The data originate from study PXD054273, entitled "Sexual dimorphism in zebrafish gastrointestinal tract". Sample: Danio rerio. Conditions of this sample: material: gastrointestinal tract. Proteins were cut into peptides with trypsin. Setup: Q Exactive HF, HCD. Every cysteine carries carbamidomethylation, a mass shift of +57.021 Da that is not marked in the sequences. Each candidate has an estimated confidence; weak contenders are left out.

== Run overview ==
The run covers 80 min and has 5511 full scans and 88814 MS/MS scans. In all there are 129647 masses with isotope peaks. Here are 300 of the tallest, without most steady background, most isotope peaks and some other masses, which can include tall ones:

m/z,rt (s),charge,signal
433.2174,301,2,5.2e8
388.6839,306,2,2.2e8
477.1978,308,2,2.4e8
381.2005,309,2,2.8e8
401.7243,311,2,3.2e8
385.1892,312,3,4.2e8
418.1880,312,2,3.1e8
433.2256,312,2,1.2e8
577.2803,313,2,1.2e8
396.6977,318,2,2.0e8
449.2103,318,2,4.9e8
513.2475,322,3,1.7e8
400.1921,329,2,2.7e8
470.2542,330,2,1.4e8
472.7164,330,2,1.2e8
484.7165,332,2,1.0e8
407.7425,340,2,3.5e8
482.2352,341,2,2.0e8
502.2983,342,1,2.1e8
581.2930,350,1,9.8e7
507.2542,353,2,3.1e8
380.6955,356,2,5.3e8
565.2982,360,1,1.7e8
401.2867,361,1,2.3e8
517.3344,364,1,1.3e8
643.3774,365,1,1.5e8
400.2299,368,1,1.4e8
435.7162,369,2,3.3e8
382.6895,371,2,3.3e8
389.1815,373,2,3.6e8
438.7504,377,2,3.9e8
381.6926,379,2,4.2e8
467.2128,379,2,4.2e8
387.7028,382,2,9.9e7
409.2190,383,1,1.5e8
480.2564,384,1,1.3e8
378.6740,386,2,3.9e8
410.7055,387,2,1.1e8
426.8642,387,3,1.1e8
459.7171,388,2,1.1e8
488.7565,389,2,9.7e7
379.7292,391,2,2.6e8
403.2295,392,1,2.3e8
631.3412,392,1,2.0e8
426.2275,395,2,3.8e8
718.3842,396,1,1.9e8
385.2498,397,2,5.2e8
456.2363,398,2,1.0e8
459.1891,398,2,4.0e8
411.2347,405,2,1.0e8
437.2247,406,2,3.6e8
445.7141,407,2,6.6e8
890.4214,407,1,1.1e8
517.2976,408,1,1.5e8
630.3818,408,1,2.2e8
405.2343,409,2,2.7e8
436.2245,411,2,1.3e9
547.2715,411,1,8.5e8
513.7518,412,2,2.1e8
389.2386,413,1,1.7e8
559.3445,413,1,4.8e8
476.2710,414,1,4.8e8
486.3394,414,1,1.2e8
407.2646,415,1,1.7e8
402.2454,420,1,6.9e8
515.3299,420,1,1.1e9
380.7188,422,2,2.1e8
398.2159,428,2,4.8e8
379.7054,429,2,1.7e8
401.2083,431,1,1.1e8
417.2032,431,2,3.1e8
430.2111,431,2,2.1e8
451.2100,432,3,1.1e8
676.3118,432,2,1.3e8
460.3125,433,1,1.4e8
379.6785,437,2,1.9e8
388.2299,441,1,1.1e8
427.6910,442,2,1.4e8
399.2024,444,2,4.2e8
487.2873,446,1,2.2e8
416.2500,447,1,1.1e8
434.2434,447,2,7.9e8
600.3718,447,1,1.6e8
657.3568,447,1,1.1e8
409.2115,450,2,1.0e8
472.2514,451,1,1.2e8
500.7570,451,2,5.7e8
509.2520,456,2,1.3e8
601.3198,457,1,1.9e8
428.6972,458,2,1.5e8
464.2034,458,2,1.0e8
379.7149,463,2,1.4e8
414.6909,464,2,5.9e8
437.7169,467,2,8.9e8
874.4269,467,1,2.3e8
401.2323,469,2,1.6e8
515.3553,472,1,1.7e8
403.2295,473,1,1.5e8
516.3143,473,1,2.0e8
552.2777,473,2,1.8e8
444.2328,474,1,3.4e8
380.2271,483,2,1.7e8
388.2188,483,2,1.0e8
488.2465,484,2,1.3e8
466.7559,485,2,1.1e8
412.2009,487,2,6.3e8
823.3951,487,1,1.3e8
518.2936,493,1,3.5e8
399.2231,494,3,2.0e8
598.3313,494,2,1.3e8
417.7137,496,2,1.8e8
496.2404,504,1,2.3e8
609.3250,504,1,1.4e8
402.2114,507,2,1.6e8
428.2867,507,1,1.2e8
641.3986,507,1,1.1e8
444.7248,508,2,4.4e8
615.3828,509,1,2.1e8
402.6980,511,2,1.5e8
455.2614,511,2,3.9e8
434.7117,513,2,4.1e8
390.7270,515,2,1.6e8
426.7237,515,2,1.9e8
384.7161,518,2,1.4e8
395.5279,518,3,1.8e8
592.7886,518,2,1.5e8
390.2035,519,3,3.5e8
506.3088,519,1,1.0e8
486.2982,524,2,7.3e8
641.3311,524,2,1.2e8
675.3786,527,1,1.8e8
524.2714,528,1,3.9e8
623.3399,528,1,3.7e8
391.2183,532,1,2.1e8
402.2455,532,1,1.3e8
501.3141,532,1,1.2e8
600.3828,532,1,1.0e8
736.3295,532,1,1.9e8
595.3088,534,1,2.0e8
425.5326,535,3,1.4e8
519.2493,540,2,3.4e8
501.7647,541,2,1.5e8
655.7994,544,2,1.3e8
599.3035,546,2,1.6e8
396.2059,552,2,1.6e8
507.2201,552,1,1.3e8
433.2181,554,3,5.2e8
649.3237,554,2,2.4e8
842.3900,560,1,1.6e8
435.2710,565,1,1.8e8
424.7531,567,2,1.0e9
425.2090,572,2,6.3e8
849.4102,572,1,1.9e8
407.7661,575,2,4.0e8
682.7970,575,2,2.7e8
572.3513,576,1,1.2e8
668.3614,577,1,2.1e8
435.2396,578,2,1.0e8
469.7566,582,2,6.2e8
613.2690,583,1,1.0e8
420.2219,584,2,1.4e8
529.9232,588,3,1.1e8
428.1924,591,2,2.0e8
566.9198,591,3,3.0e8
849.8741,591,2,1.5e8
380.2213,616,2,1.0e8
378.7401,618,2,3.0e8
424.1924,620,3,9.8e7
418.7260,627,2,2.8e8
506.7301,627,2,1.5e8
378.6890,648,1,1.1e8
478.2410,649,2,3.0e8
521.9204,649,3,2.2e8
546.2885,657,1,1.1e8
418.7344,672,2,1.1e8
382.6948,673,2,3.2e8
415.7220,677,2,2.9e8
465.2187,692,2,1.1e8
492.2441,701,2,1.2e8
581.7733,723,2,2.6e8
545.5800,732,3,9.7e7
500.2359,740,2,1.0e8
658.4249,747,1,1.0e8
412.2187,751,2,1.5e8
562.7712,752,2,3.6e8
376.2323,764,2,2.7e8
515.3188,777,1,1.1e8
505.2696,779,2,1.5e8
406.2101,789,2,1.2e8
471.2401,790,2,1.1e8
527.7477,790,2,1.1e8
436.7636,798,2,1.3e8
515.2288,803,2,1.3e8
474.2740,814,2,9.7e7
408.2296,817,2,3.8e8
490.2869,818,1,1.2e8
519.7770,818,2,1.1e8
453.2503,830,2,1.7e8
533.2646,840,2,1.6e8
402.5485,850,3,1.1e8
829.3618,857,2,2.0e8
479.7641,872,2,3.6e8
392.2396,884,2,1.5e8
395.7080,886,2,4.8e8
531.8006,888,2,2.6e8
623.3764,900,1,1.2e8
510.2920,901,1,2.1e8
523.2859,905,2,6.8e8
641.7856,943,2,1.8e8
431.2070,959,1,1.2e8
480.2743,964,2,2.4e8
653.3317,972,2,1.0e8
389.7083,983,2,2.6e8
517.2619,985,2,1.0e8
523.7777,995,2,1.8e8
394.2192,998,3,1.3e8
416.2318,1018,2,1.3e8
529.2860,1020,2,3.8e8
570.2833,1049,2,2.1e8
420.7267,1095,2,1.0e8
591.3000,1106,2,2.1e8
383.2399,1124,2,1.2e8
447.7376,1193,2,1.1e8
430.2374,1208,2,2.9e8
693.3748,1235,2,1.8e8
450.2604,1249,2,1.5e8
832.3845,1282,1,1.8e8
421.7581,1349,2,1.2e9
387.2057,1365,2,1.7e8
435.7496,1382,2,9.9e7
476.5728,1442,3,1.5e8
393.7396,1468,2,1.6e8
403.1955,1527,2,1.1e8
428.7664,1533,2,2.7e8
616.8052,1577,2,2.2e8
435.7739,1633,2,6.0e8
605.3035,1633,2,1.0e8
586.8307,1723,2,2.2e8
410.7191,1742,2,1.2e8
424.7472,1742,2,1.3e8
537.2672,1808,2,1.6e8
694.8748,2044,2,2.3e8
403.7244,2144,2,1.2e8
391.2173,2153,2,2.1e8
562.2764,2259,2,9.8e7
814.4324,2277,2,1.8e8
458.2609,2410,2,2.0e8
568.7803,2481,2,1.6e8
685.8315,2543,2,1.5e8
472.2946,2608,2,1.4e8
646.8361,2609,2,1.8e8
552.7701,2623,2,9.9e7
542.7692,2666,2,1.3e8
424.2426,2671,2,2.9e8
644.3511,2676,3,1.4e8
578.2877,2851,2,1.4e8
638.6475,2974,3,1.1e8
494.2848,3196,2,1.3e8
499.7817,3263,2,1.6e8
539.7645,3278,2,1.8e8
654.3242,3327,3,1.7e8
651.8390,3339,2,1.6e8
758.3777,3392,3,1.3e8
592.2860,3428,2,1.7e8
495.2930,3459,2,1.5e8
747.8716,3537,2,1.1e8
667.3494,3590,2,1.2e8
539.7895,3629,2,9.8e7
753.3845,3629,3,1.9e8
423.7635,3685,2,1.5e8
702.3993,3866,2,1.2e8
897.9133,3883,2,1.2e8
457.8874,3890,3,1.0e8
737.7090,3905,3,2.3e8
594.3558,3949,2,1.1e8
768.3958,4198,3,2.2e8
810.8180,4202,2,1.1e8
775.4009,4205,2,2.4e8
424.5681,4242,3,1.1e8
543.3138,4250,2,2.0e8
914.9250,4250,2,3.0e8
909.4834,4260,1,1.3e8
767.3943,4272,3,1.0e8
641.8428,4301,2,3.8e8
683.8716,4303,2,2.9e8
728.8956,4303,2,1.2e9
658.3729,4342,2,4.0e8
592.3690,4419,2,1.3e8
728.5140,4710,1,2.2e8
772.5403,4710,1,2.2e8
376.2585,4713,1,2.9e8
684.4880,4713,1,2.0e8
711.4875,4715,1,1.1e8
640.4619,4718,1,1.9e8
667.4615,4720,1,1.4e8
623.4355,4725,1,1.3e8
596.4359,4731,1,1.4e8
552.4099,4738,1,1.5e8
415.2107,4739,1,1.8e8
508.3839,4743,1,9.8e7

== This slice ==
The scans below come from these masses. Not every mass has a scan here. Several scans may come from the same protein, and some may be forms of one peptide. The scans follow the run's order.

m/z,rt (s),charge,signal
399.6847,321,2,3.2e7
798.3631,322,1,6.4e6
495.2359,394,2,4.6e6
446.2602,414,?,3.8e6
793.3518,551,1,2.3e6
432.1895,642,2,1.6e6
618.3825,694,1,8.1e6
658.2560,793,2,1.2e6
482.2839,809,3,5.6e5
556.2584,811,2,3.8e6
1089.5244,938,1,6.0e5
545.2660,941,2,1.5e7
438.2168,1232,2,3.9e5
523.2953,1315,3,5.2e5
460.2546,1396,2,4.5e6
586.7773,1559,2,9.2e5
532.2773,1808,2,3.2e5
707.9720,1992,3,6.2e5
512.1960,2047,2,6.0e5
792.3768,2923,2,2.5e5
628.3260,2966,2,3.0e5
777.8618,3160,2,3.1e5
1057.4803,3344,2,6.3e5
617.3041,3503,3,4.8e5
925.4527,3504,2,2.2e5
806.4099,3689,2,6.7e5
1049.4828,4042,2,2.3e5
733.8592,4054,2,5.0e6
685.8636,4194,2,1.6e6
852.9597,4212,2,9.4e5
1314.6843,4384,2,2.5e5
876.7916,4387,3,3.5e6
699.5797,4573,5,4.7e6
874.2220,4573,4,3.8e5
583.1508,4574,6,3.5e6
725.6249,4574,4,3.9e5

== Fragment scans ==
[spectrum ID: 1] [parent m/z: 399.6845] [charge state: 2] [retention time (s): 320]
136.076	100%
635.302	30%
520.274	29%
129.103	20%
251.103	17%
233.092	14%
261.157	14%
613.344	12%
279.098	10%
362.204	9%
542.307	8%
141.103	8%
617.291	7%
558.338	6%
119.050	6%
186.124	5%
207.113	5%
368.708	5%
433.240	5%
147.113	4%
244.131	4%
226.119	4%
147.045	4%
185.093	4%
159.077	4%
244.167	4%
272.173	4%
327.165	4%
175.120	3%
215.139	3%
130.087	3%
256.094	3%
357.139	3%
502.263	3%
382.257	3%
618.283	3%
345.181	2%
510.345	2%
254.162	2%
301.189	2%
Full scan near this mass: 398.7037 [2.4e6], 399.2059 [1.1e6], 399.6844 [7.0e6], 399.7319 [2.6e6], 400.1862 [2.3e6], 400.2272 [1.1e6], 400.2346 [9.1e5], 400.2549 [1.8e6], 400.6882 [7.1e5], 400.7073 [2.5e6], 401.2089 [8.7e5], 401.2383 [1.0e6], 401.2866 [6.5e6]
Suggested sequence: YDSATNK [0.98]
From: Zgc:153968 (zgc:153968, Q05AI9)
Assignments: {"y1-H2O": 129.103, "y1-NH3": 130.087, "immonium Y": 136.076, "y1": 147.113, "int SA": 159.077, "y2-NH3": 244.131, "a2": 251.103, "y2": 261.157, "b2": 279.098, "y3-NH3": 345.181, "y3": 362.204, "y4": 433.240, "y5-H2O": 502.263, "y5": 520.274, "y6-H2O": 617.291, "y6": 635.302}

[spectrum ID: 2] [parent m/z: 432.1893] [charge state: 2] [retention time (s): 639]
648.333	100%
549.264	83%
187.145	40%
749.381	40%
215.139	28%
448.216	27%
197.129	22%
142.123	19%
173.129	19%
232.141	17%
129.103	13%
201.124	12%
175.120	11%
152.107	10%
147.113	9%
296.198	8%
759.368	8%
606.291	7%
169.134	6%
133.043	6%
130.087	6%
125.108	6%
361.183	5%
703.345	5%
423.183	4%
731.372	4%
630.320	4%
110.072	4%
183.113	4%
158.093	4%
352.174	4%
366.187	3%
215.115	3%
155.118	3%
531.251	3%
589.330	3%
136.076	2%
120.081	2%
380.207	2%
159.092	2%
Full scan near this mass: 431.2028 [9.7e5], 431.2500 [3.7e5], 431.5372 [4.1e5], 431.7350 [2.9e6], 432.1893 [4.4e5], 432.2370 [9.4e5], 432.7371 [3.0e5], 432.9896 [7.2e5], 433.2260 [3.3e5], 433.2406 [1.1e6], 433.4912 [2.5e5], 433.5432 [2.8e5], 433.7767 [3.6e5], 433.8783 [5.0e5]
Suggested sequence: CPSGWEK [0.90]
From: Ladderlectin (eslec, A0AC58JG59)
Assignments: {"y1-H2O": 129.103, "y1-NH3": 130.087, "a1": 133.043, "y1": 147.113, "immonium W": 159.092, "y6++": 352.174, "precursor-H2O++": 423.183, "y5": 606.291, "y6": 703.345}

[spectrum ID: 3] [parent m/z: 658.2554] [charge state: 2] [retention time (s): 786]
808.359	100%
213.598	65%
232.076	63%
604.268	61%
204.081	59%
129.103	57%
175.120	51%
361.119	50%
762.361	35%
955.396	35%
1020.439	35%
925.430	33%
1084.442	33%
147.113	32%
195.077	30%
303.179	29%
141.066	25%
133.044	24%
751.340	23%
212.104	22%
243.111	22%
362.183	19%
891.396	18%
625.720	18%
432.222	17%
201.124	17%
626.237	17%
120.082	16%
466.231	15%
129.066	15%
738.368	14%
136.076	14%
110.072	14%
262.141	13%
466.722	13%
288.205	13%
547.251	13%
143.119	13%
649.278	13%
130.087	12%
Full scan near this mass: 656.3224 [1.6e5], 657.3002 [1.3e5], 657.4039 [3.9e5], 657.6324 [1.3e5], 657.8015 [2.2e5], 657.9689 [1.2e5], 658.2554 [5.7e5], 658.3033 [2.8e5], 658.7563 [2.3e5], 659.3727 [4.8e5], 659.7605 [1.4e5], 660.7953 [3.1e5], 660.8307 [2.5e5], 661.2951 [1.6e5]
Suggested sequence: CAEM(+15.99)GFGDEQR [0.99]
From: Ladderlectin (eslec, A0AC58JG59)
Assignments: {"immonium F": 120.082, "a1": 133.044, "y1": 175.120, "a2": 204.081, "b2": 232.076, "y2": 303.179, "b3": 361.119, "y3": 432.222, "y4": 547.251, "y5": 604.268, "y6": 751.340, "y7": 808.359, "y8-CH4SO": 891.396, "y8": 955.396, "y9-CH4SO": 1020.439, "y9": 1084.442}

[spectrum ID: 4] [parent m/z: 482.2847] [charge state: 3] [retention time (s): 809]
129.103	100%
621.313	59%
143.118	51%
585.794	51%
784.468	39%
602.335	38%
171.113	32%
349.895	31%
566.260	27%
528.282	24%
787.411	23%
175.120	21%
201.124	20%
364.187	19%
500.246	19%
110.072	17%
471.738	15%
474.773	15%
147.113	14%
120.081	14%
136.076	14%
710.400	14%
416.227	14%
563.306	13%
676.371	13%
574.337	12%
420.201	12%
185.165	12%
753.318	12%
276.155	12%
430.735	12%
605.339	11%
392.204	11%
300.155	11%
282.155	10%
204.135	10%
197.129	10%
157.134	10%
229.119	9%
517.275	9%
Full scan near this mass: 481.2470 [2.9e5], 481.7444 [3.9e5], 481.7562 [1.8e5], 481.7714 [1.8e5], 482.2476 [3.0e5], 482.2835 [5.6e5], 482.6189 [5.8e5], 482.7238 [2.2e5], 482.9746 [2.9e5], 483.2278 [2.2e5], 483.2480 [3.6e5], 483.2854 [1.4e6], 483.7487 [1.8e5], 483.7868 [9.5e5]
Suggested sequence: KLPANHPLLTGQR [0.75]; alternatively anything else [0.25]
From: H(+)-transporting two-sector ATPase (atp6v1aa, Q7SY46), if the peptide is right
Assignments: {"immonium H": 110.072, "y1": 175.120, "b4-NH3++": 197.129, "y5": 574.337, "y11++": 602.335, "y7": 784.468}

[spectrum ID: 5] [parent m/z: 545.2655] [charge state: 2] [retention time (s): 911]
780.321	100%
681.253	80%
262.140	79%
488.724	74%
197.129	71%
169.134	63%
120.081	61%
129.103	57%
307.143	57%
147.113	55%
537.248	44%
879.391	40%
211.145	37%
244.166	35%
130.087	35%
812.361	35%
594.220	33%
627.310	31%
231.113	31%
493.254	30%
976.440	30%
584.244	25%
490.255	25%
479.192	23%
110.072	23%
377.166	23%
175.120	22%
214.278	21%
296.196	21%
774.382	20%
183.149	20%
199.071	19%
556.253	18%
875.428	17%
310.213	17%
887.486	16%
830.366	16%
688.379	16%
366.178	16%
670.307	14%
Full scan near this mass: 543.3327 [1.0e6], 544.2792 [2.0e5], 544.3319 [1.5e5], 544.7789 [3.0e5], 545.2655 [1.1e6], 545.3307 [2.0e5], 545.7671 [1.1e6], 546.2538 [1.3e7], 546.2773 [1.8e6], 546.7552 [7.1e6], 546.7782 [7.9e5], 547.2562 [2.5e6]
Suggested sequence: IPVVSN(+0.98)GDCK [0.99]
From: Zgc:153968 (zgc:153968, Q05AI9)
Assignments: {"y1-H2O": 129.103, "y1-NH3": 130.087, "y1": 147.113, "int PV-CO": 169.134, "a2": 183.149, "int PV": 197.129, "b2": 211.145, "int PVV": 296.196, "y2": 307.143, "b3": 310.213, "y4": 479.192, "y9++": 488.724, "y5": 594.220, "y6": 681.253, "y7": 780.321, "y8": 879.391, "y9": 976.440}

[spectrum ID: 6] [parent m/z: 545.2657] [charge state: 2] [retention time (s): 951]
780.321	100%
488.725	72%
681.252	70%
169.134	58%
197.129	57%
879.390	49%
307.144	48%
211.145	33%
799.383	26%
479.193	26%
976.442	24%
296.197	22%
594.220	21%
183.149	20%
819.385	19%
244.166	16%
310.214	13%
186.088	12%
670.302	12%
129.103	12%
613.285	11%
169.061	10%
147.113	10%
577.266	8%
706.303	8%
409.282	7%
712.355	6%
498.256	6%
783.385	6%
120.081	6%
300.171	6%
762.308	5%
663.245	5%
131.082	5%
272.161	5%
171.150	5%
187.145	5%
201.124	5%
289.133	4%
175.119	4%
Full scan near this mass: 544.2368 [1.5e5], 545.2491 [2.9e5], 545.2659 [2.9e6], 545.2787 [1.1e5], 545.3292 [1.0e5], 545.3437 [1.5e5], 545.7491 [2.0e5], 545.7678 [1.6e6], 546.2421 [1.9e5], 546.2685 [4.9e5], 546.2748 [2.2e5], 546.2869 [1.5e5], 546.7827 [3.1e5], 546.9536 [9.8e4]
The same precursor as scan 5. Recurring here: scan 5's y2, y4, y5, y6, y7, y8, y9 and y9++.
Suggested sequence: IPVVSN(+0.98)GDCK [0.99]
From: Zgc:153968 (zgc:153968, Q05AI9)
Assignments: {"y1-H2O": 129.103, "y1": 147.113, "int PV-CO": 169.134, "a2": 183.149, "int PV": 197.129, "b2": 211.145, "y2-H2O": 289.133, "int PVV": 296.197, "y2": 307.144, "b3": 310.214, "b4": 409.282, "y4": 479.193, "y9++": 488.725, "int PVVSN(+0.98)": 498.256, "y5": 594.220, "y6-H2O": 663.245, "y6": 681.252, "y7-H2O": 762.308, "y7": 780.321, "b8": 783.385, "y8": 879.390, "y9": 976.442}

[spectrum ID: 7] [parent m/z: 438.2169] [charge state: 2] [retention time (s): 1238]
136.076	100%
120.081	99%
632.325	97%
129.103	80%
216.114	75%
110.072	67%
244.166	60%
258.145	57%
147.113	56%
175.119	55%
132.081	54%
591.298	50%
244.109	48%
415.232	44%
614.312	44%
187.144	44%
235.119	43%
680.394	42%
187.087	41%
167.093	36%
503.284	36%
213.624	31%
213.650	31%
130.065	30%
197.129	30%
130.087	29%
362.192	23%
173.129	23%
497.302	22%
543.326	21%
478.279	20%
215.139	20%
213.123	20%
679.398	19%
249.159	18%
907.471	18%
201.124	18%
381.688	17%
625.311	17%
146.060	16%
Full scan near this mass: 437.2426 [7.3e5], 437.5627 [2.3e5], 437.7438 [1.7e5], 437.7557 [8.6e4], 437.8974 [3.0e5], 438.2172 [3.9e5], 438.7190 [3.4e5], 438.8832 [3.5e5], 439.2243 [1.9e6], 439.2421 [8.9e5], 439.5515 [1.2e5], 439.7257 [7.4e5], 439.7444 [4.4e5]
Suggested sequence: GWEGEGIK [0.70]; alternatively anything else [0.30]
From: Rho guanine nucleotide exchange factor 7b isoform X1 (arhgef7b, A0A8M6Z5N5), if the peptide is right
Assignments: {"y1-H2O": 129.103, "y1-NH3": 130.087, "y1": 147.113, "a2": 216.114, "b2": 244.109, "y5": 503.284, "y6-H2O": 614.312, "y6": 632.325}

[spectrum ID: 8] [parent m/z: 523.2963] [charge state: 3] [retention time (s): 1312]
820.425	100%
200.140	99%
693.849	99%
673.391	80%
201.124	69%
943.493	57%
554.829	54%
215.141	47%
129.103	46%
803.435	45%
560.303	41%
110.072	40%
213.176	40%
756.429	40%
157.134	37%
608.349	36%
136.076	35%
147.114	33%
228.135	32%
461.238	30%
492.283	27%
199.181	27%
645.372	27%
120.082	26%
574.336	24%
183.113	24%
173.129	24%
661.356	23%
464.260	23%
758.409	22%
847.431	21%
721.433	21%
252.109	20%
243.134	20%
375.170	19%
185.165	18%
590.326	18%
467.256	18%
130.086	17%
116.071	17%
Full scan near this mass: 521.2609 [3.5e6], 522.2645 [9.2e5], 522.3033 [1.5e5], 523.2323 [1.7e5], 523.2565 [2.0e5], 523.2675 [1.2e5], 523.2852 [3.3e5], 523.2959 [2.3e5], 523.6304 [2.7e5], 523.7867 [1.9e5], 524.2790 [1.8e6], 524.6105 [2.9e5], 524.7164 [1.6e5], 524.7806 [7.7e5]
Suggested sequence: VIHNPASQIINHPK [0.80]; alternatively anything else [0.20]
From: Zgc:153968 (zgc:153968, Q05AI9), if the peptide is right
Assignments: {"immonium H": 110.072, "y1-H2O": 129.103, "y1-NH3": 130.086, "y1": 147.114, "a2": 185.165, "b4": 464.260, "y5": 608.349, "y6": 721.433, "b8": 847.431, "b9-NH3": 943.493}

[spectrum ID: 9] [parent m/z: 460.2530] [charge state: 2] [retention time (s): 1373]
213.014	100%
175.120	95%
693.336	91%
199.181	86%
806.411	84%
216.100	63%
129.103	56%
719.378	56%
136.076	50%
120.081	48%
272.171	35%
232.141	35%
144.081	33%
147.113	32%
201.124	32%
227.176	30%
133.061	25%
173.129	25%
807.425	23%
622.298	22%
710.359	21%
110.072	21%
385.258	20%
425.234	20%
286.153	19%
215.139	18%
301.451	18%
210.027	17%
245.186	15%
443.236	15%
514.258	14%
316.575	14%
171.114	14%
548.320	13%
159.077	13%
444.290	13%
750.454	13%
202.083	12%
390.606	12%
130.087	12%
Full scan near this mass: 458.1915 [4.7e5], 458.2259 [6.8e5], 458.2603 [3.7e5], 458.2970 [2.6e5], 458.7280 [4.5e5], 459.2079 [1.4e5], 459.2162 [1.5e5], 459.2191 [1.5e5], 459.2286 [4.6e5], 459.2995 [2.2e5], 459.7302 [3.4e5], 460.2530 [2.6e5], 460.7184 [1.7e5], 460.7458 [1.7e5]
Suggested sequence: LSGNYIPR [0.95]
From: Galectin-3-binding protein B (lgals3bpb, Q6NY73)
Assignments: {"immonium Y": 136.076, "a2": 173.129, "y1": 175.120, "b2": 201.124, "y2": 272.171, "y3": 385.258, "y4": 548.320, "y6": 719.378, "y7": 806.411}

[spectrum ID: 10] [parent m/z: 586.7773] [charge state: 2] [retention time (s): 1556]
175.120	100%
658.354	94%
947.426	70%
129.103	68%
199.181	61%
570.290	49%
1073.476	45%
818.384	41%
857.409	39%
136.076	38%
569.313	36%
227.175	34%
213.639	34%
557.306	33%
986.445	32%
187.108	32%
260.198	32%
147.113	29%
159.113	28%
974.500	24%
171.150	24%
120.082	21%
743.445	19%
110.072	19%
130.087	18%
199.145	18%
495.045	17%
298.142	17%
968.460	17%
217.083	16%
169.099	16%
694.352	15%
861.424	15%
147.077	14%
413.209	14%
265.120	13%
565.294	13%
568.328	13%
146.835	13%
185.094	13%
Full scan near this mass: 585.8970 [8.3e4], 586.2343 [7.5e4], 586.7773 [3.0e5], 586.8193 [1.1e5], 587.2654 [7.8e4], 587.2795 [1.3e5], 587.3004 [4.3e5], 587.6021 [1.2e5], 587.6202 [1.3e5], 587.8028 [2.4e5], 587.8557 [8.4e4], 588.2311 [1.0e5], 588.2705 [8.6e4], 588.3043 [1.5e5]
Suggested sequence: VSEYESW(+31.99)IK [0.90]
From: Zgc:153968 (zgc:153968, Q05AI9)
Assignments: {"y1-H2O": 129.103, "y1-NH3": 130.087, "immonium Y": 136.076, "y1": 147.113, "a2": 159.113, "b2-H2O": 169.099, "b2": 187.108, "y2": 260.198, "b3-H2O": 298.142, "y4": 565.294, "y5": 694.352, "y6": 857.409, "y7": 986.445, "y8": 1073.476}

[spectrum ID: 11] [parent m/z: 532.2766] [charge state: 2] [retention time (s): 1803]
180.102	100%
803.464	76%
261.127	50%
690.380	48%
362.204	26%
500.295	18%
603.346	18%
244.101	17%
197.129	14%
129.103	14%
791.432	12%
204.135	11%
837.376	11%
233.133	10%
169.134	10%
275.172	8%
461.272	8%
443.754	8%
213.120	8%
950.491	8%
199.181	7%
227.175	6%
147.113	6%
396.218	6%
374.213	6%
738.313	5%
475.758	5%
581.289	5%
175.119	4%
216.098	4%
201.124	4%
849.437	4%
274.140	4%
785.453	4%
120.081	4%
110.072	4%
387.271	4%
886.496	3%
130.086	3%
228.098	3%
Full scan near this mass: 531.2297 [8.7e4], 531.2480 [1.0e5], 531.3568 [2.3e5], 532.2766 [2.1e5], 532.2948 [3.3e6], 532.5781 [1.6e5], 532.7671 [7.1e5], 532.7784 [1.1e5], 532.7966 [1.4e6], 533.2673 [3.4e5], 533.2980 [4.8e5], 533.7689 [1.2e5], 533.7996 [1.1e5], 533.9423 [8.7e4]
Suggested sequence: ILVEEMSSR [0.40]; alternatively anything else [0.60]
From: a variant or close relative of UDP-glucuronosyltransferase (ugt1a1, F1QAF6), if the peptide is right
Assignments: {"y1": 175.119, "a2": 199.181, "b2": 227.175, "y6": 738.313, "y7": 837.376}
Probably co-isolated: LM(+15.99)LSAAVSAGK, 2+, precursor 532.29. Ions: y1 147.113, y2 204.135, b2 261.127, y3 275.172, y4 362.204, b3 374.213, y5 461.272, y7 603.346, y8 690.380, y9 803.464, y10 950.491

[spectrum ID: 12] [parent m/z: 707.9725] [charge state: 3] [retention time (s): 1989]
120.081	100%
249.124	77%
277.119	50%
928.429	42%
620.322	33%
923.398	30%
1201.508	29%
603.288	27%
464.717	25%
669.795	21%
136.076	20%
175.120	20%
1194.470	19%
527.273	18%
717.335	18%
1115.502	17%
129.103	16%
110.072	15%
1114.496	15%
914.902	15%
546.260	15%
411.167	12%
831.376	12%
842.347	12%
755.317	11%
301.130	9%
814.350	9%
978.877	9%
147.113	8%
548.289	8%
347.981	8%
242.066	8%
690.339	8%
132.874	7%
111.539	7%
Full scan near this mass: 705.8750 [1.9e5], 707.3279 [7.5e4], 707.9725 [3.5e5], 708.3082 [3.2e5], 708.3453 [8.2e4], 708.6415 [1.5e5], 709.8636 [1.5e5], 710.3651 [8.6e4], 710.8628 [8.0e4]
Suggested sequence: FEYSAWHSGEPNNGGNAER [0.99]
From: Ladderlectin (eslec, A0AC58JG59)
Assignments: {"immonium H": 110.072, "immonium F": 120.081, "immonium Y": 136.076, "y1": 175.120, "a2": 249.124, "b2": 277.119, "int HSGE": 411.167, "y9++": 464.717, "y5": 546.260, "y6": 603.288, "y13++": 669.795, "y7": 717.335, "y8-NH3": 814.350, "y8": 831.376, "y17-NH3++": 914.902, "y17++": 923.398, "y9": 928.429, "y11": 1114.496, "y11 13C": 1115.502, "b10": 1194.470, "y12": 1201.508}

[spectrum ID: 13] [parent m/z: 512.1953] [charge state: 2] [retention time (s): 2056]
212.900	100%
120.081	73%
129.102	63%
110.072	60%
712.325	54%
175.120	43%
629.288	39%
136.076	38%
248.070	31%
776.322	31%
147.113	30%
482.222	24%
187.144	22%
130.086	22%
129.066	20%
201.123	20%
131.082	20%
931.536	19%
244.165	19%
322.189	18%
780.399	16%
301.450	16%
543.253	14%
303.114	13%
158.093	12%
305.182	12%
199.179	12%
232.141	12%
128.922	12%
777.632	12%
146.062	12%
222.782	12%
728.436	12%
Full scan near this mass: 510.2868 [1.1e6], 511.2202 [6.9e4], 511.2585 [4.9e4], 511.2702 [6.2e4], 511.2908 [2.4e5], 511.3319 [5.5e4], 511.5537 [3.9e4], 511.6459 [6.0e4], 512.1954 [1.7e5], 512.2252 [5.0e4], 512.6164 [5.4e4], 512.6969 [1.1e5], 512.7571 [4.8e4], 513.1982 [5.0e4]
Suggested sequence: SCM(+15.99)FCFR [0.99]
From: UDP-glucuronosyltransferase (ugt1a1, F1QAF6)
Assignments: {"immonium F": 120.081, "y1-NH3": 158.093, "y1": 175.120, "b2": 248.070, "y2": 322.189, "y3": 482.222, "y4": 629.288, "y5-CH4SO": 712.325, "y5": 776.322}

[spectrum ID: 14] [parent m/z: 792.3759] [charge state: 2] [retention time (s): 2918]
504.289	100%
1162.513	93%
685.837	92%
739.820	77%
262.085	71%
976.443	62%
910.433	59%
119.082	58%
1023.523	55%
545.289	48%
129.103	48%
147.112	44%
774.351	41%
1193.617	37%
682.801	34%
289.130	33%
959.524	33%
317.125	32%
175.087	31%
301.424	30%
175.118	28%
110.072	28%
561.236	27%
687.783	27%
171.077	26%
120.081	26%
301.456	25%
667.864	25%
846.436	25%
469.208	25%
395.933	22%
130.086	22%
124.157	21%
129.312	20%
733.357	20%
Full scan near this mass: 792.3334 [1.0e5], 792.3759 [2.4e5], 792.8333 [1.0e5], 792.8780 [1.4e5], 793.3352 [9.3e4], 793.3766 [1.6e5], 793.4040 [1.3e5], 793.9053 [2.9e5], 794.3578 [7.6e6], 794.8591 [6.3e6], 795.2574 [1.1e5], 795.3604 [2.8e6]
Suggested sequence: TCEGLLYNEPLM(+15.99)K [0.99]
From: UDP-glucuronosyltransferase (ugt1a1, F1QAF6)
Assignments: {"y1-H2O": 129.103, "y1-NH3": 130.086, "y1": 147.112, "b2": 262.085, "y4": 504.289, "b5": 561.236, "y7-CH4SO": 846.436, "y7": 910.433, "y8-CH4SO": 959.524, "y8": 1023.523, "y10": 1193.617}

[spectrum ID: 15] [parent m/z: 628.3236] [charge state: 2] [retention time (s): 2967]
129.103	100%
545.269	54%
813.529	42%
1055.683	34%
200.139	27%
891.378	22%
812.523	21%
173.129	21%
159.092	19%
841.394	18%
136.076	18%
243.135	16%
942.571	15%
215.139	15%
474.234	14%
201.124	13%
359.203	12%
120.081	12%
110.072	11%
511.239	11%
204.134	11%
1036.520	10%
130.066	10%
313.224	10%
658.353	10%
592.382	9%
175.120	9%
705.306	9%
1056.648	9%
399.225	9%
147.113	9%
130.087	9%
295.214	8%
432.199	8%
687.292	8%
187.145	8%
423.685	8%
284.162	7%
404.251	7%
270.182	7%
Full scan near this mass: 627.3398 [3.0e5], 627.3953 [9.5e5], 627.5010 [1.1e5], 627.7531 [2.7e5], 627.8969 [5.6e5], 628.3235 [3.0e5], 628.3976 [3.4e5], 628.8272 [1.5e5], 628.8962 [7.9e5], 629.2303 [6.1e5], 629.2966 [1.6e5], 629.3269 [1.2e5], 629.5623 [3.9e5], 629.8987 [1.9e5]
Suggested sequence: SLTIYDVTSEK [0.75]; alternatively anything else [0.25]
From: UDP-glucuronosyltransferase (ugt1a1, F1QAF6), if the peptide is right
Assignments: {"y1-H2O": 129.103, "y1-NH3": 130.087, "immonium Y": 136.076, "y1": 147.113, "a2": 173.129, "b2": 201.124, "b3-H2O": 284.162, "y7": 841.394}

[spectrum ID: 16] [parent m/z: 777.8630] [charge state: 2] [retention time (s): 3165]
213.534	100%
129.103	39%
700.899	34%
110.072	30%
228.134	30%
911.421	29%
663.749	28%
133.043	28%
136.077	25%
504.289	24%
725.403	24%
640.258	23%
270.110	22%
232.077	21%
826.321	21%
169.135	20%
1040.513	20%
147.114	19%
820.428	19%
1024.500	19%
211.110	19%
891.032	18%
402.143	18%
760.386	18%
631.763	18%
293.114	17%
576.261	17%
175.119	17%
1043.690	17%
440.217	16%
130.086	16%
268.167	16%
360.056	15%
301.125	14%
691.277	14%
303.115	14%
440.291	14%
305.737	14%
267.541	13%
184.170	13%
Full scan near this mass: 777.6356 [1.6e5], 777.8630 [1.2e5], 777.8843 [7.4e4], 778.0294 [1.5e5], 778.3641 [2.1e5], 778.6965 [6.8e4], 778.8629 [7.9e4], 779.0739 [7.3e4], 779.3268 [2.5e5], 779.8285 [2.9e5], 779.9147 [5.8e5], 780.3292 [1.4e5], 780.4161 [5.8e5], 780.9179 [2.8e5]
Suggested sequence: ACEGLLYDEPLM(+15.99)K [0.85]; alternatively anything else [0.15]
From: a variant or close relative of UDP-glucuronosyltransferase (ugt1a1, F1QAF6)
Assignments: {"y1-H2O": 129.103, "y1-NH3": 130.086, "immonium C(cam)": 133.043, "immonium Y": 136.077, "y1": 147.114, "b2": 232.077, "y4-CH4SO": 440.291, "y4": 504.289, "y7": 911.421, "y8": 1024.500}

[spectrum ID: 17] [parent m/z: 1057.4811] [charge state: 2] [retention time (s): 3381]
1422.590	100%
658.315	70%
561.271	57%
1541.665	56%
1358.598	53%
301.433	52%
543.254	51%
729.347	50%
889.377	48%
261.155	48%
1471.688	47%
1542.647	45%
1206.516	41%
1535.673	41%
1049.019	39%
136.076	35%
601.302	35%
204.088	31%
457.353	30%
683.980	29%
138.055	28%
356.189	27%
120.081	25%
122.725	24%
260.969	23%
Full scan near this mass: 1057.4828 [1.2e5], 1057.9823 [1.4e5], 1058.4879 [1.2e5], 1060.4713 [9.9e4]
Suggested sequence: SAYGSLITDGM(+15.99)ICAGPNEGGK [0.90]
From: Zgc:153968 (zgc:153968, Q05AI9)
Assignments: {"immonium Y": 136.076, "y3": 261.155, "y7": 658.315, "y8": 729.347, "y9": 889.377, "y12": 1206.516, "y14-CH4SO": 1358.598, "y14": 1422.590, "y15": 1535.673}

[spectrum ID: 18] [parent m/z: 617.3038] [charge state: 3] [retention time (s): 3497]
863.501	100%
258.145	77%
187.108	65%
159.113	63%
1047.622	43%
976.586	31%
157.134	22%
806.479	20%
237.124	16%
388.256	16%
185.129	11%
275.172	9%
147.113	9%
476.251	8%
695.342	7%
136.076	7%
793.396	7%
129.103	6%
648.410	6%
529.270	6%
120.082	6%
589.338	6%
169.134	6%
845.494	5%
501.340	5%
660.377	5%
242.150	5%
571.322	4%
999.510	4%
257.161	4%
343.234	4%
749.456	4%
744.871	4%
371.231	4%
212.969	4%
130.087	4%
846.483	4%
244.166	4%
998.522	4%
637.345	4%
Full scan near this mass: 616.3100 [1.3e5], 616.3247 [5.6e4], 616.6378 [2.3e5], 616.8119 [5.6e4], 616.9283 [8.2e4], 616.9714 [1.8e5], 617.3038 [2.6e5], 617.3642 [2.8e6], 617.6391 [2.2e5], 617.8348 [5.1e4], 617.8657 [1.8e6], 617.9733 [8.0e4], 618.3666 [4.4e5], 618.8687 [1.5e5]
Suggested sequence: TYPVSFTHDDLAENLK [0.90]
From: UDP-glucuronosyltransferase (ugt1a1, F1QAF6)
Assignments: {"immonium F": 120.082, "y1-H2O": 129.103, "y1-NH3": 130.087, "immonium Y": 136.076, "y1": 147.113, "a2": 237.124, "y14+++": 529.270, "b6": 695.342, "y13++": 744.871, "y14++": 793.396}
Probably co-isolated: SVALGGTFIIQK, 2+, precursor 617.36. Ions: b2 187.108, b3 258.145, y2 275.172, b4 371.231, y3 388.256, y4 501.340, y5 648.410, y6 749.456, y7 806.479, y8 863.501, y9 976.586, y10 1047.622

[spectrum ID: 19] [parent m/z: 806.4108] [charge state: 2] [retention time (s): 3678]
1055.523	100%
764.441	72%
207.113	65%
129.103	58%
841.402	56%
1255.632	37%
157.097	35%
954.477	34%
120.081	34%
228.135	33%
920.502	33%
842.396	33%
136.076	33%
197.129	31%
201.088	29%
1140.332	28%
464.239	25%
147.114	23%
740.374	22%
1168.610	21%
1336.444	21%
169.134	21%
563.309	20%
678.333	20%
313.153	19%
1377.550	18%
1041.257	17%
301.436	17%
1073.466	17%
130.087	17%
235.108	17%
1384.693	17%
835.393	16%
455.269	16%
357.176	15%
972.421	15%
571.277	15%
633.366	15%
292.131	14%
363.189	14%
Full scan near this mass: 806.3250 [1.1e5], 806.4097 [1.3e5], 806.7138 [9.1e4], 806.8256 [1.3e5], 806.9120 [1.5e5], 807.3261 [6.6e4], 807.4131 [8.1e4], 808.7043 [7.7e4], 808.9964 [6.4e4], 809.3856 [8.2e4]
Suggested sequence: GVAESLTIYDVTSEK [0.99]
From: UDP-glucuronosyltransferase (ugt1a1, F1QAF6)
Assignments: {"a2": 129.103, "y1-NH3": 130.087, "immonium Y": 136.076, "y1": 147.114, "b2": 157.097, "int AE": 201.088, "b3": 228.135, "b4": 357.176, "y3": 363.189, "y4": 464.239, "y5": 563.309, "y6": 678.333, "y7": 841.402, "y8": 954.477, "y9": 1055.523, "y10": 1168.610, "y11": 1255.632, "y12": 1384.693}

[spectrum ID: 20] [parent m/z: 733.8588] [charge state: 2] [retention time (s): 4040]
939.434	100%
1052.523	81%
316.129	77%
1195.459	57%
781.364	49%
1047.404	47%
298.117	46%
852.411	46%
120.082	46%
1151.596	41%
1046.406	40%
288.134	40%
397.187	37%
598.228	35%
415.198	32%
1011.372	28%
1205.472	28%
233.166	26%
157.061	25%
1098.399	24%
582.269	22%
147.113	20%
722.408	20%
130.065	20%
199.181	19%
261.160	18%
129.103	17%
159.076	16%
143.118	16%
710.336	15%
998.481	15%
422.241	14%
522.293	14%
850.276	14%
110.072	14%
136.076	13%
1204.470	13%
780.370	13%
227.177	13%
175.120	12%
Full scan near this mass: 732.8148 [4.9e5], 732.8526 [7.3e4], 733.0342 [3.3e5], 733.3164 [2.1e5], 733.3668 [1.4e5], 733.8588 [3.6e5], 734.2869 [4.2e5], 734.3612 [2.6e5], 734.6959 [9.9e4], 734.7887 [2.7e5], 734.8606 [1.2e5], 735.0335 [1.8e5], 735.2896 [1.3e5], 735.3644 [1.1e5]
Suggested sequence: EWVLSAAQCFQK [0.99]
From: Zgc:153968 (zgc:153968, Q05AI9)
Assignments: {"immonium F": 120.082, "y1-H2O": 129.103, "y1": 147.113, "int SA": 159.076, "a2": 288.134, "b2-H2O": 298.117, "b2": 316.129, "b3-H2O": 397.187, "b3": 415.198, "y3": 422.241, "y4": 582.269, "y5": 710.336, "y6": 781.364, "y7": 852.411, "y8": 939.434, "y9": 1052.523, "y10": 1151.596}

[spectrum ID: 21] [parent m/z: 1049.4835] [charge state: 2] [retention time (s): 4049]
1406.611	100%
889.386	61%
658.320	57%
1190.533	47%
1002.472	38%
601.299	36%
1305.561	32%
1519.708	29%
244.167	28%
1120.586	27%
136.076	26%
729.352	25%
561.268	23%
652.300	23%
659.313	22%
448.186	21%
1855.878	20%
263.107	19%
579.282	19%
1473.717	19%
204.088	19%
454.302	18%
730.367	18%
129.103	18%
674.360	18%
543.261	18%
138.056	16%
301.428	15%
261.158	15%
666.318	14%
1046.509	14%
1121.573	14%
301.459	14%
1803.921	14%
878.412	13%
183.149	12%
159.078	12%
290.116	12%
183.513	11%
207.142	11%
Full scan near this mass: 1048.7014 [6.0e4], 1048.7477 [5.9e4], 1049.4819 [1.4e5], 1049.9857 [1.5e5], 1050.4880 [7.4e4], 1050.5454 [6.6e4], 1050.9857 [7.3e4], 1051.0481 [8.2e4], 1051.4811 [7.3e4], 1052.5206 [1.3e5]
Compared with scan 17, the neutral mass is about 16.00 Da lighter. Shared peaks include that scan's y3, y7, y8 and y9. Moved by the same mass: that scan's y12 to 1190.533, y14 to 1406.611, y15 to 1519.708.
Suggested sequence: SAYGSLITDGMICAGPNEGGK [0.99]
From: Zgc:153968 (zgc:153968, Q05AI9)
Assignments: {"y1-H2O": 129.103, "immonium Y": 136.076, "b2": 159.078, "y3": 261.158, "b5-H2O": 448.186, "b6-H2O": 561.268, "b6": 579.282, "y6": 601.299, "y7": 658.320, "b7-H2O": 674.360, "y8": 729.352, "y9": 889.386, "y10": 1002.472, "y12": 1190.533, "y13": 1305.561, "y14": 1406.611, "y15": 1519.708}

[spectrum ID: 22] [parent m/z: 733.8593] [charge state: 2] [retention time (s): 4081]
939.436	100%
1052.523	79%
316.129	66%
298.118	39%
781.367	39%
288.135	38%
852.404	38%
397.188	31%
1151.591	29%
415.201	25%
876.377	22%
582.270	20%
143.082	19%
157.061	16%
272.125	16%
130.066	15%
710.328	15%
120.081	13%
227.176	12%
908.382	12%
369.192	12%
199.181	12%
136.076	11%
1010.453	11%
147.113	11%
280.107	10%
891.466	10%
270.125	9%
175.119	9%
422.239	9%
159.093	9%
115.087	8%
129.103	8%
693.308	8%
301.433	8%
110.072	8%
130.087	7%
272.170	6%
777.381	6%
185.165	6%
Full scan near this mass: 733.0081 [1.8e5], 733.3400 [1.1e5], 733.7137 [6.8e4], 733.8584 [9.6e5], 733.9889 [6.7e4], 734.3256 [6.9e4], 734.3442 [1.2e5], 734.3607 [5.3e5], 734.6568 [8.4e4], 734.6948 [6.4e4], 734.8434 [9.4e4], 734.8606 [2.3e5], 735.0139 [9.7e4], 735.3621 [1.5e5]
The same precursor as scan 20. Shared peaks include that scan's y3, y4, y5, y6, y7, y8, y9 and y10.
Suggested sequence: EWVLSAAQCFQK [0.99]
From: Zgc:153968 (zgc:153968, Q05AI9)
Assignments: {"int AA-CO": 115.087, "immonium F": 120.081, "y1-H2O": 129.103, "y1-NH3": 130.087, "int AA": 143.082, "y1": 147.113, "immonium W": 159.093, "a2": 288.135, "b2-H2O": 298.118, "b2": 316.129, "b3-H2O": 397.188, "b3": 415.201, "y3": 422.239, "y4": 582.270, "y5-NH3": 693.308, "y5": 710.328, "y6": 781.367, "y7": 852.404, "y8": 939.436, "y9": 1052.523, "y10": 1151.591}

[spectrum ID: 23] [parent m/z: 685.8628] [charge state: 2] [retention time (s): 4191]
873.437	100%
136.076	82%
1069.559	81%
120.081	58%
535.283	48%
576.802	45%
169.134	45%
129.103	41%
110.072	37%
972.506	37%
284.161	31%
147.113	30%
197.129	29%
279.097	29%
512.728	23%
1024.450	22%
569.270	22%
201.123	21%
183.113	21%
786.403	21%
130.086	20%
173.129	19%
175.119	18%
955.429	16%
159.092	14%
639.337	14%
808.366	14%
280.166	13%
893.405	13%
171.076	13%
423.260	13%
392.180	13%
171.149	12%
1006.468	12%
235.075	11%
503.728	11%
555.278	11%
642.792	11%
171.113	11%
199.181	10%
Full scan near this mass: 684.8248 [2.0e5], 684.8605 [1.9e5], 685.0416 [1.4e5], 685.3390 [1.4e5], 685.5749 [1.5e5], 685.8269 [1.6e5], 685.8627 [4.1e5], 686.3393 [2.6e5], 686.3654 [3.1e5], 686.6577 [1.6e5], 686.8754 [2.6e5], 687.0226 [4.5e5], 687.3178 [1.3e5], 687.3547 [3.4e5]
Suggested sequence: LSTPVSFTDYIK [0.99]
From: Zgc:153968 (zgc:153968, Q05AI9)
Assignments: {"immonium F": 120.081, "y1-H2O": 129.103, "y1-NH3": 130.086, "immonium Y": 136.076, "y1": 147.113, "int PV-CO": 169.134, "a2": 173.129, "b2-H2O": 183.113, "int PV": 197.129, "b2": 201.123, "int DY": 279.097, "b3-H2O": 284.161, "int DYI": 392.180, "y3": 423.260, "y9++": 535.283, "y10-H2O++": 576.802, "y5": 639.337, "y6": 786.403, "y7": 873.437, "y8": 972.506, "y9": 1069.559}

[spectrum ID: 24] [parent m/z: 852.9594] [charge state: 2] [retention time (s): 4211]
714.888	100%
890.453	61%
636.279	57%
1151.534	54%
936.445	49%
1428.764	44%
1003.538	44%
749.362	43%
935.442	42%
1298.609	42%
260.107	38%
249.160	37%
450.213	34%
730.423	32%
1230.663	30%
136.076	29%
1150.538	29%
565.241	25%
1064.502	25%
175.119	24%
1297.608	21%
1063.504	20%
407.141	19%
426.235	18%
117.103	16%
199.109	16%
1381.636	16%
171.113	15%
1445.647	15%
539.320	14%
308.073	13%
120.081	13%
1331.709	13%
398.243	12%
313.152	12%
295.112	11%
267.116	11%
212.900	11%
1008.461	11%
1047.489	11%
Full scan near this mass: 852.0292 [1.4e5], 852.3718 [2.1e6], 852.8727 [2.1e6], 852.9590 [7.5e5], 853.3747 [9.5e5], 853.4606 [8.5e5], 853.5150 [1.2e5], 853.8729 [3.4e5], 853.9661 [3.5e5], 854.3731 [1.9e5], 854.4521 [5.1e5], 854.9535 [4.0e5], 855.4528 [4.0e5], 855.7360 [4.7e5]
Suggested sequence: YIPTGGLLCGGTLINR [0.90]
From: Zgc:153968 (zgc:153968, Q05AI9)
Assignments: {"immonium Y": 136.076, "y1": 175.119, "a2": 249.160, "int PTGG": 313.152, "int PTGGL": 426.235, "int PTGGLL": 539.320, "y14++": 714.888, "y7": 730.423, "y8": 890.453, "y9": 1003.538, "y12": 1230.663, "y13": 1331.709, "y14": 1428.764}

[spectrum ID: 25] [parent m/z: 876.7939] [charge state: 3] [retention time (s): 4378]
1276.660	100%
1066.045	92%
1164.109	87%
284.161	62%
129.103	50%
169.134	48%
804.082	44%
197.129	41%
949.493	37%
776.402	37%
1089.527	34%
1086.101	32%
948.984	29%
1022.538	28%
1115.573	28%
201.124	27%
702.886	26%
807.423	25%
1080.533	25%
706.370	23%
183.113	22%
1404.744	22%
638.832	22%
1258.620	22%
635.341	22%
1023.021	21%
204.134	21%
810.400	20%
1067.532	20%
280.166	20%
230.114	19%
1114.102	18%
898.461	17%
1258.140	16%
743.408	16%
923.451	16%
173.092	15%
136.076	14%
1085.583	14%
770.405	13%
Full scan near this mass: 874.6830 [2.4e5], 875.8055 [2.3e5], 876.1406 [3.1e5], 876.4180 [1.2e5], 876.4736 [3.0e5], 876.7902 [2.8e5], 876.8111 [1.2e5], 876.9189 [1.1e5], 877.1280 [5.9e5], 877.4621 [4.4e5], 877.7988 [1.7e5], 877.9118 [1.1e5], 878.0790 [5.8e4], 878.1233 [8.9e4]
Against scan 23, the neutral mass is about 1257.65 Da heavier. The peaks in common include scan 23's b2. Moved by the same mass, divided by the ion's charge: scan 23's y1 to 1404.744 (y14 here), y9++ to 1164.109 (y22++ here).
Suggested sequence: LSTPVSFTDYIKPVCLTASGSSLGK [0.99]
From: Zgc:153968 (zgc:153968, Q05AI9)
Assignments: {"y1-H2O": 129.103, "immonium Y": 136.076, "int PV-CO": 169.134, "int TA": 173.092, "b2-H2O": 183.113, "int PV": 197.129, "b2": 201.124, "y2": 204.134, "b3-H2O": 284.161, "y7": 635.341, "y13++": 638.832, "y14++": 702.886, "y8": 706.370, "y22+++": 776.402, "y9": 807.423, "y17++": 898.461, "y18++": 948.984, "y18++ 13C": 949.493, "y19++": 1022.538, "y20++": 1066.045, "y11": 1080.533, "y21++": 1115.573, "y22++": 1164.109, "y24++": 1258.140, "y13": 1276.660, "y14": 1404.744}

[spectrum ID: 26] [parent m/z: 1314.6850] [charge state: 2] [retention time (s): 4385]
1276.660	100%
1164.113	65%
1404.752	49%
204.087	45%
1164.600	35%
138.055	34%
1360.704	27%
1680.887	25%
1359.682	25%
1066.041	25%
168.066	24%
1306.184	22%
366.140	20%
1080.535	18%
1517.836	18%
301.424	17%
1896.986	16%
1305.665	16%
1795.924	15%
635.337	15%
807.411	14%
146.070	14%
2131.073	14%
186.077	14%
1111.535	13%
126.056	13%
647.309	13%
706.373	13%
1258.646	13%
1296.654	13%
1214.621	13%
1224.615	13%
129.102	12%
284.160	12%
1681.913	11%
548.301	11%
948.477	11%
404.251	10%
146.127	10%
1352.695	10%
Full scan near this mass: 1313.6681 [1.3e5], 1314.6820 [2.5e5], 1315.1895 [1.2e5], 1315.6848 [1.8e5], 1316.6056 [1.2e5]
The same neutral mass as scan 25, at another charge and at about the same time. Shared peaks include that scan's y7, y8, y9, y11, y13, y14, y20++ and y22++.
Suggested sequence: LSTPVSFTDYIKPVCLTASGSSLGK [0.99]
From: Zgc:153968 (zgc:153968, Q05AI9)
Assignments: {"y1-H2O": 129.102, "b3-H2O": 284.160, "y4": 404.251, "y6": 548.301, "y7": 635.337, "y8": 706.373, "y9": 807.411, "b9": 948.477, "y20++": 1066.041, "y11": 1080.535, "b10": 1111.535, "y22++": 1164.113, "y23++": 1214.621, "b11": 1224.615, "y13-H2O": 1258.646, "y13": 1276.660, "precursor-H2O++": 1305.665, "precursor-NH3++": 1306.184, "b12": 1352.695, "y14": 1404.752, "y15": 1517.836, "y16": 1680.887, "y17": 1795.924, "y18": 1896.986, "y20": 2131.073}

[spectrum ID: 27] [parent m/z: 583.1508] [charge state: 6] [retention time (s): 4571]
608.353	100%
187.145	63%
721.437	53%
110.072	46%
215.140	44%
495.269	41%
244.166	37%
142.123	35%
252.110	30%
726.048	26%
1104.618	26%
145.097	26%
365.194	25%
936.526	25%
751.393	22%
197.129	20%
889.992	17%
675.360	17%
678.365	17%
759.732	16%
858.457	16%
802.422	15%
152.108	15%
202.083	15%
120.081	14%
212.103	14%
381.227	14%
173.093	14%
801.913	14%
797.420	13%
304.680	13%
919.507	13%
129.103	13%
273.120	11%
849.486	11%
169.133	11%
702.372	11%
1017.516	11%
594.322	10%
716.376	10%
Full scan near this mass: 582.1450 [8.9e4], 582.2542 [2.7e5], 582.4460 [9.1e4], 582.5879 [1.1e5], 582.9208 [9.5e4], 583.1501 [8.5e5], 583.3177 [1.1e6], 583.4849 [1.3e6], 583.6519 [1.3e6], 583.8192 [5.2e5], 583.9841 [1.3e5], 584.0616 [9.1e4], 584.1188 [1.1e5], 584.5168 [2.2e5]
Suggested sequence: LTASNLVVHLGHLSTGDPNVIHNPASQIINHPK [0.90]
From: Zgc:153968 (zgc:153968, Q05AI9)
Assignments: {"immonium H": 110.072, "y1-H2O": 129.103, "int TA-CO": 145.097, "int TA": 173.093, "a2": 187.145, "b2-H2O": 197.129, "int SN": 202.083, "int PN": 212.103, "b2": 215.140, "y2": 244.166, "int HN": 252.110, "int ASN": 273.120, "y5++": 304.680, "int IHN": 365.194, "y3": 381.227, "y4": 495.269, "y5": 608.353, "int PNVIHN": 675.360, "y12++": 678.365, "y6": 721.437, "y21+++": 751.393, "b23+++": 797.420, "y7": 849.486, "b17++": 858.457, "y16++": 889.992, "y8-NH3": 919.507, "y8": 936.526, "y10": 1104.618}

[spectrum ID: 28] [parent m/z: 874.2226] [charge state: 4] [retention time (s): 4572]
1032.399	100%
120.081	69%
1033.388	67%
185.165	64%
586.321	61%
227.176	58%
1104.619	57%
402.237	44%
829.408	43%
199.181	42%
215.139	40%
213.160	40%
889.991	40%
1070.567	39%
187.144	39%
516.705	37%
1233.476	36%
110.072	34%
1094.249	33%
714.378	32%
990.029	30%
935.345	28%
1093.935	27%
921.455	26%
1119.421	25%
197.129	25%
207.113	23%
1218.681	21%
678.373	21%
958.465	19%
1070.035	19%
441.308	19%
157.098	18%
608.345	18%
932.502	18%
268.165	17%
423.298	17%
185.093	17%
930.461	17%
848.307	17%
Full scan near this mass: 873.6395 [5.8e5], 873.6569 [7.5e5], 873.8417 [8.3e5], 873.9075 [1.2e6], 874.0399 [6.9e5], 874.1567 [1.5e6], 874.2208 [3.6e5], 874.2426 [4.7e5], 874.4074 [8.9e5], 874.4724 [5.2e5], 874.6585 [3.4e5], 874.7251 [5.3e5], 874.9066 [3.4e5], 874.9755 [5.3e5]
The same neutral mass as scan 27, at another charge and at about the same time. Recurring here: scan 27's b2, y5, y10, y12++ and y16++.
Suggested sequence: LTASNLVVHLGHLSTGDPNVIHNPASQIINHPK [0.90]
From: Zgc:153968 (zgc:153968, Q05AI9)
Assignments: {"immonium H": 110.072, "a2": 187.144, "b2-H2O": 197.129, "b2": 215.139, "b3-H2O": 268.165, "y5": 608.345, "y12++": 678.373, "y16++": 889.991, "y26+++": 932.502, "y20++": 1070.035, "y31+++": 1093.935, "y10": 1104.619, "y11": 1218.681}

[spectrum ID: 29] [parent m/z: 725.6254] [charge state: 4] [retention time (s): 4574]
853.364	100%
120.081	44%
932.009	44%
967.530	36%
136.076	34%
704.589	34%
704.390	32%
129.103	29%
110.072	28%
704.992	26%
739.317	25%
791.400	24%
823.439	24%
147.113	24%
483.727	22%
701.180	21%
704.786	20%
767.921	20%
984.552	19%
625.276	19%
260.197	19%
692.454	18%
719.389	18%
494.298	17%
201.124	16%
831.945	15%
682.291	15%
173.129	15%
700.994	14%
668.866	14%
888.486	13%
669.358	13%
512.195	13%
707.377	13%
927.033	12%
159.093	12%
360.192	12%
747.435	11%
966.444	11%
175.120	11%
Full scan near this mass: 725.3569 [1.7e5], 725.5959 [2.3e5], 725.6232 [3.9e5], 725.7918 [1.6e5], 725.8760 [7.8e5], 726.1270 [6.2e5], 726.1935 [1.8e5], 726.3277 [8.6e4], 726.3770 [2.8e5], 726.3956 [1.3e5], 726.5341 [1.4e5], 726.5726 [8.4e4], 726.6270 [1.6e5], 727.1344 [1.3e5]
Suggested sequence: HCVDLGGNLASIQSDITHNFLIAYLK [0.99]
From: Ladderlectin (eslec, A0AC58JG59)
Assignments: {"immonium H": 110.072, "immonium F": 120.081, "y1-H2O": 129.103, "immonium Y": 136.076, "y1": 147.113, "int SI-CO": 173.129, "int SI": 201.124, "y2": 260.197, "b9++": 483.727, "y4": 494.298, "b4": 512.195, "b5": 625.276, "b6": 682.291, "b7": 739.317, "y13++": 767.921, "y14-NH3++": 823.439, "y14++": 831.945, "b8": 853.364, "y15++": 888.486, "y16++": 932.009, "b9": 966.444, "y17++": 967.530}

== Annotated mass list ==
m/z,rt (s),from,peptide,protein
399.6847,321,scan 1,YDSATNK,Zgc:153968 (Q05AI9)
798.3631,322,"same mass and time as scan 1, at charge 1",YDSATNK,Zgc:153968 (Q05AI9)
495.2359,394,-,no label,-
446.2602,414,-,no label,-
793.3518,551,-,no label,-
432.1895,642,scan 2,CPSGWEK,eslec
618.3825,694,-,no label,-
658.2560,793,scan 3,CAEM(+15.99)GFGDEQR,eslec
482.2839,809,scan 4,KLPANHPLLTGQR (uncertain),"atp6v1aa, if the peptide is right"
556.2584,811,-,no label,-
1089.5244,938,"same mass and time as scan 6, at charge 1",IPVVSN(+0.98)GDCK,Zgc:153968 (Q05AI9)
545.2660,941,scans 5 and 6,IPVVSN(+0.98)GDCK,Zgc:153968 (Q05AI9)
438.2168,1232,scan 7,GWEGEGIK (uncertain),"arhgef7b, if the peptide is right"
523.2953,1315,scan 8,VIHNPASQIINHPK (uncertain),"Zgc:153968 (Q05AI9), if the peptide is right"
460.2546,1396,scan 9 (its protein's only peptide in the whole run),LSGNYIPR,lgals3bpb (rests on one peptide)
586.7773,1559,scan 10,VSEYESW(+31.99)IK,Zgc:153968 (Q05AI9)
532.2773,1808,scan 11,ILVEEMSSR (only a guess),"a variant or close relative of ugt1a1, if the peptide is right"
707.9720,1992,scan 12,FEYSAWHSGEPNNGGNAER,eslec
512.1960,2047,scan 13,SCM(+15.99)FCFR,ugt1a1
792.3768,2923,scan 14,TCEGLLYNEPLM(+15.99)K,ugt1a1
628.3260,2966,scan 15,SLTIYDVTSEK (uncertain),"ugt1a1, if the peptide is right"
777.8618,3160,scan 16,ACEGLLYDEPLM(+15.99)K,a variant or close relative of ugt1a1
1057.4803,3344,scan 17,SAYGSLITDGM(+15.99)ICAGPNEGGK,Zgc:153968 (Q05AI9)
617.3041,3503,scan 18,TYPVSFTHDDLAENLK,ugt1a1
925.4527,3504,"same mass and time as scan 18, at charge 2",TYPVSFTHDDLAENLK,ugt1a1
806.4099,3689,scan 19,GVAESLTIYDVTSEK,ugt1a1
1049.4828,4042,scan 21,SAYGSLITDGMICAGPNEGGK,Zgc:153968 (Q05AI9)
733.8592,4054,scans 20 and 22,EWVLSAAQCFQK,Zgc:153968 (Q05AI9)
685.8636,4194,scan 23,LSTPVSFTDYIK,Zgc:153968 (Q05AI9)
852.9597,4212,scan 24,YIPTGGLLCGGTLINR,Zgc:153968 (Q05AI9)
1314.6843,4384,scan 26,LSTPVSFTDYIKPVCLTASGSSLGK,Zgc:153968 (Q05AI9)
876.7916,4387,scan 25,LSTPVSFTDYIKPVCLTASGSSLGK,Zgc:153968 (Q05AI9)
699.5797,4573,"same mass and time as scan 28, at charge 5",LTASNLVVHLGHLSTGDPNVIHNPASQIINHPK,Zgc:153968 (Q05AI9)
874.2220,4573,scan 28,LTASNLVVHLGHLSTGDPNVIHNPASQIINHPK,Zgc:153968 (Q05AI9)
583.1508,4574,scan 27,LTASNLVVHLGHLSTGDPNVIHNPASQIINHPK,Zgc:153968 (Q05AI9)
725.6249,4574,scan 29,HCVDLGGNLASIQSDITHNFLIAYLK,eslec

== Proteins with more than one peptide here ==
- Scans 1, 5, 6, 10, 17, 20, 21, 22, 23, 24, 25, 26, 27 and 28: 9 peptides of Zgc:153968 (zgc:153968, Q05AI9). These scans cover residues 55-122, 130-154, 182-212 and 255-263 of its 301 residues. Scan 8 may belong here too.
- Scans 2, 3, 12 and 29: 4 peptides of Ladderlectin (eslec, A0AC58JG59). These scans cover residues 28-34, 55-80 and 110-139 of its 161 residues.
- Scans 13, 14, 16, 18 and 19: 5 peptides of UDP-glucuronosyltransferase (ugt1a1, F1QAF6) or of its close relatives. Scans 11 and 15 may belong here too.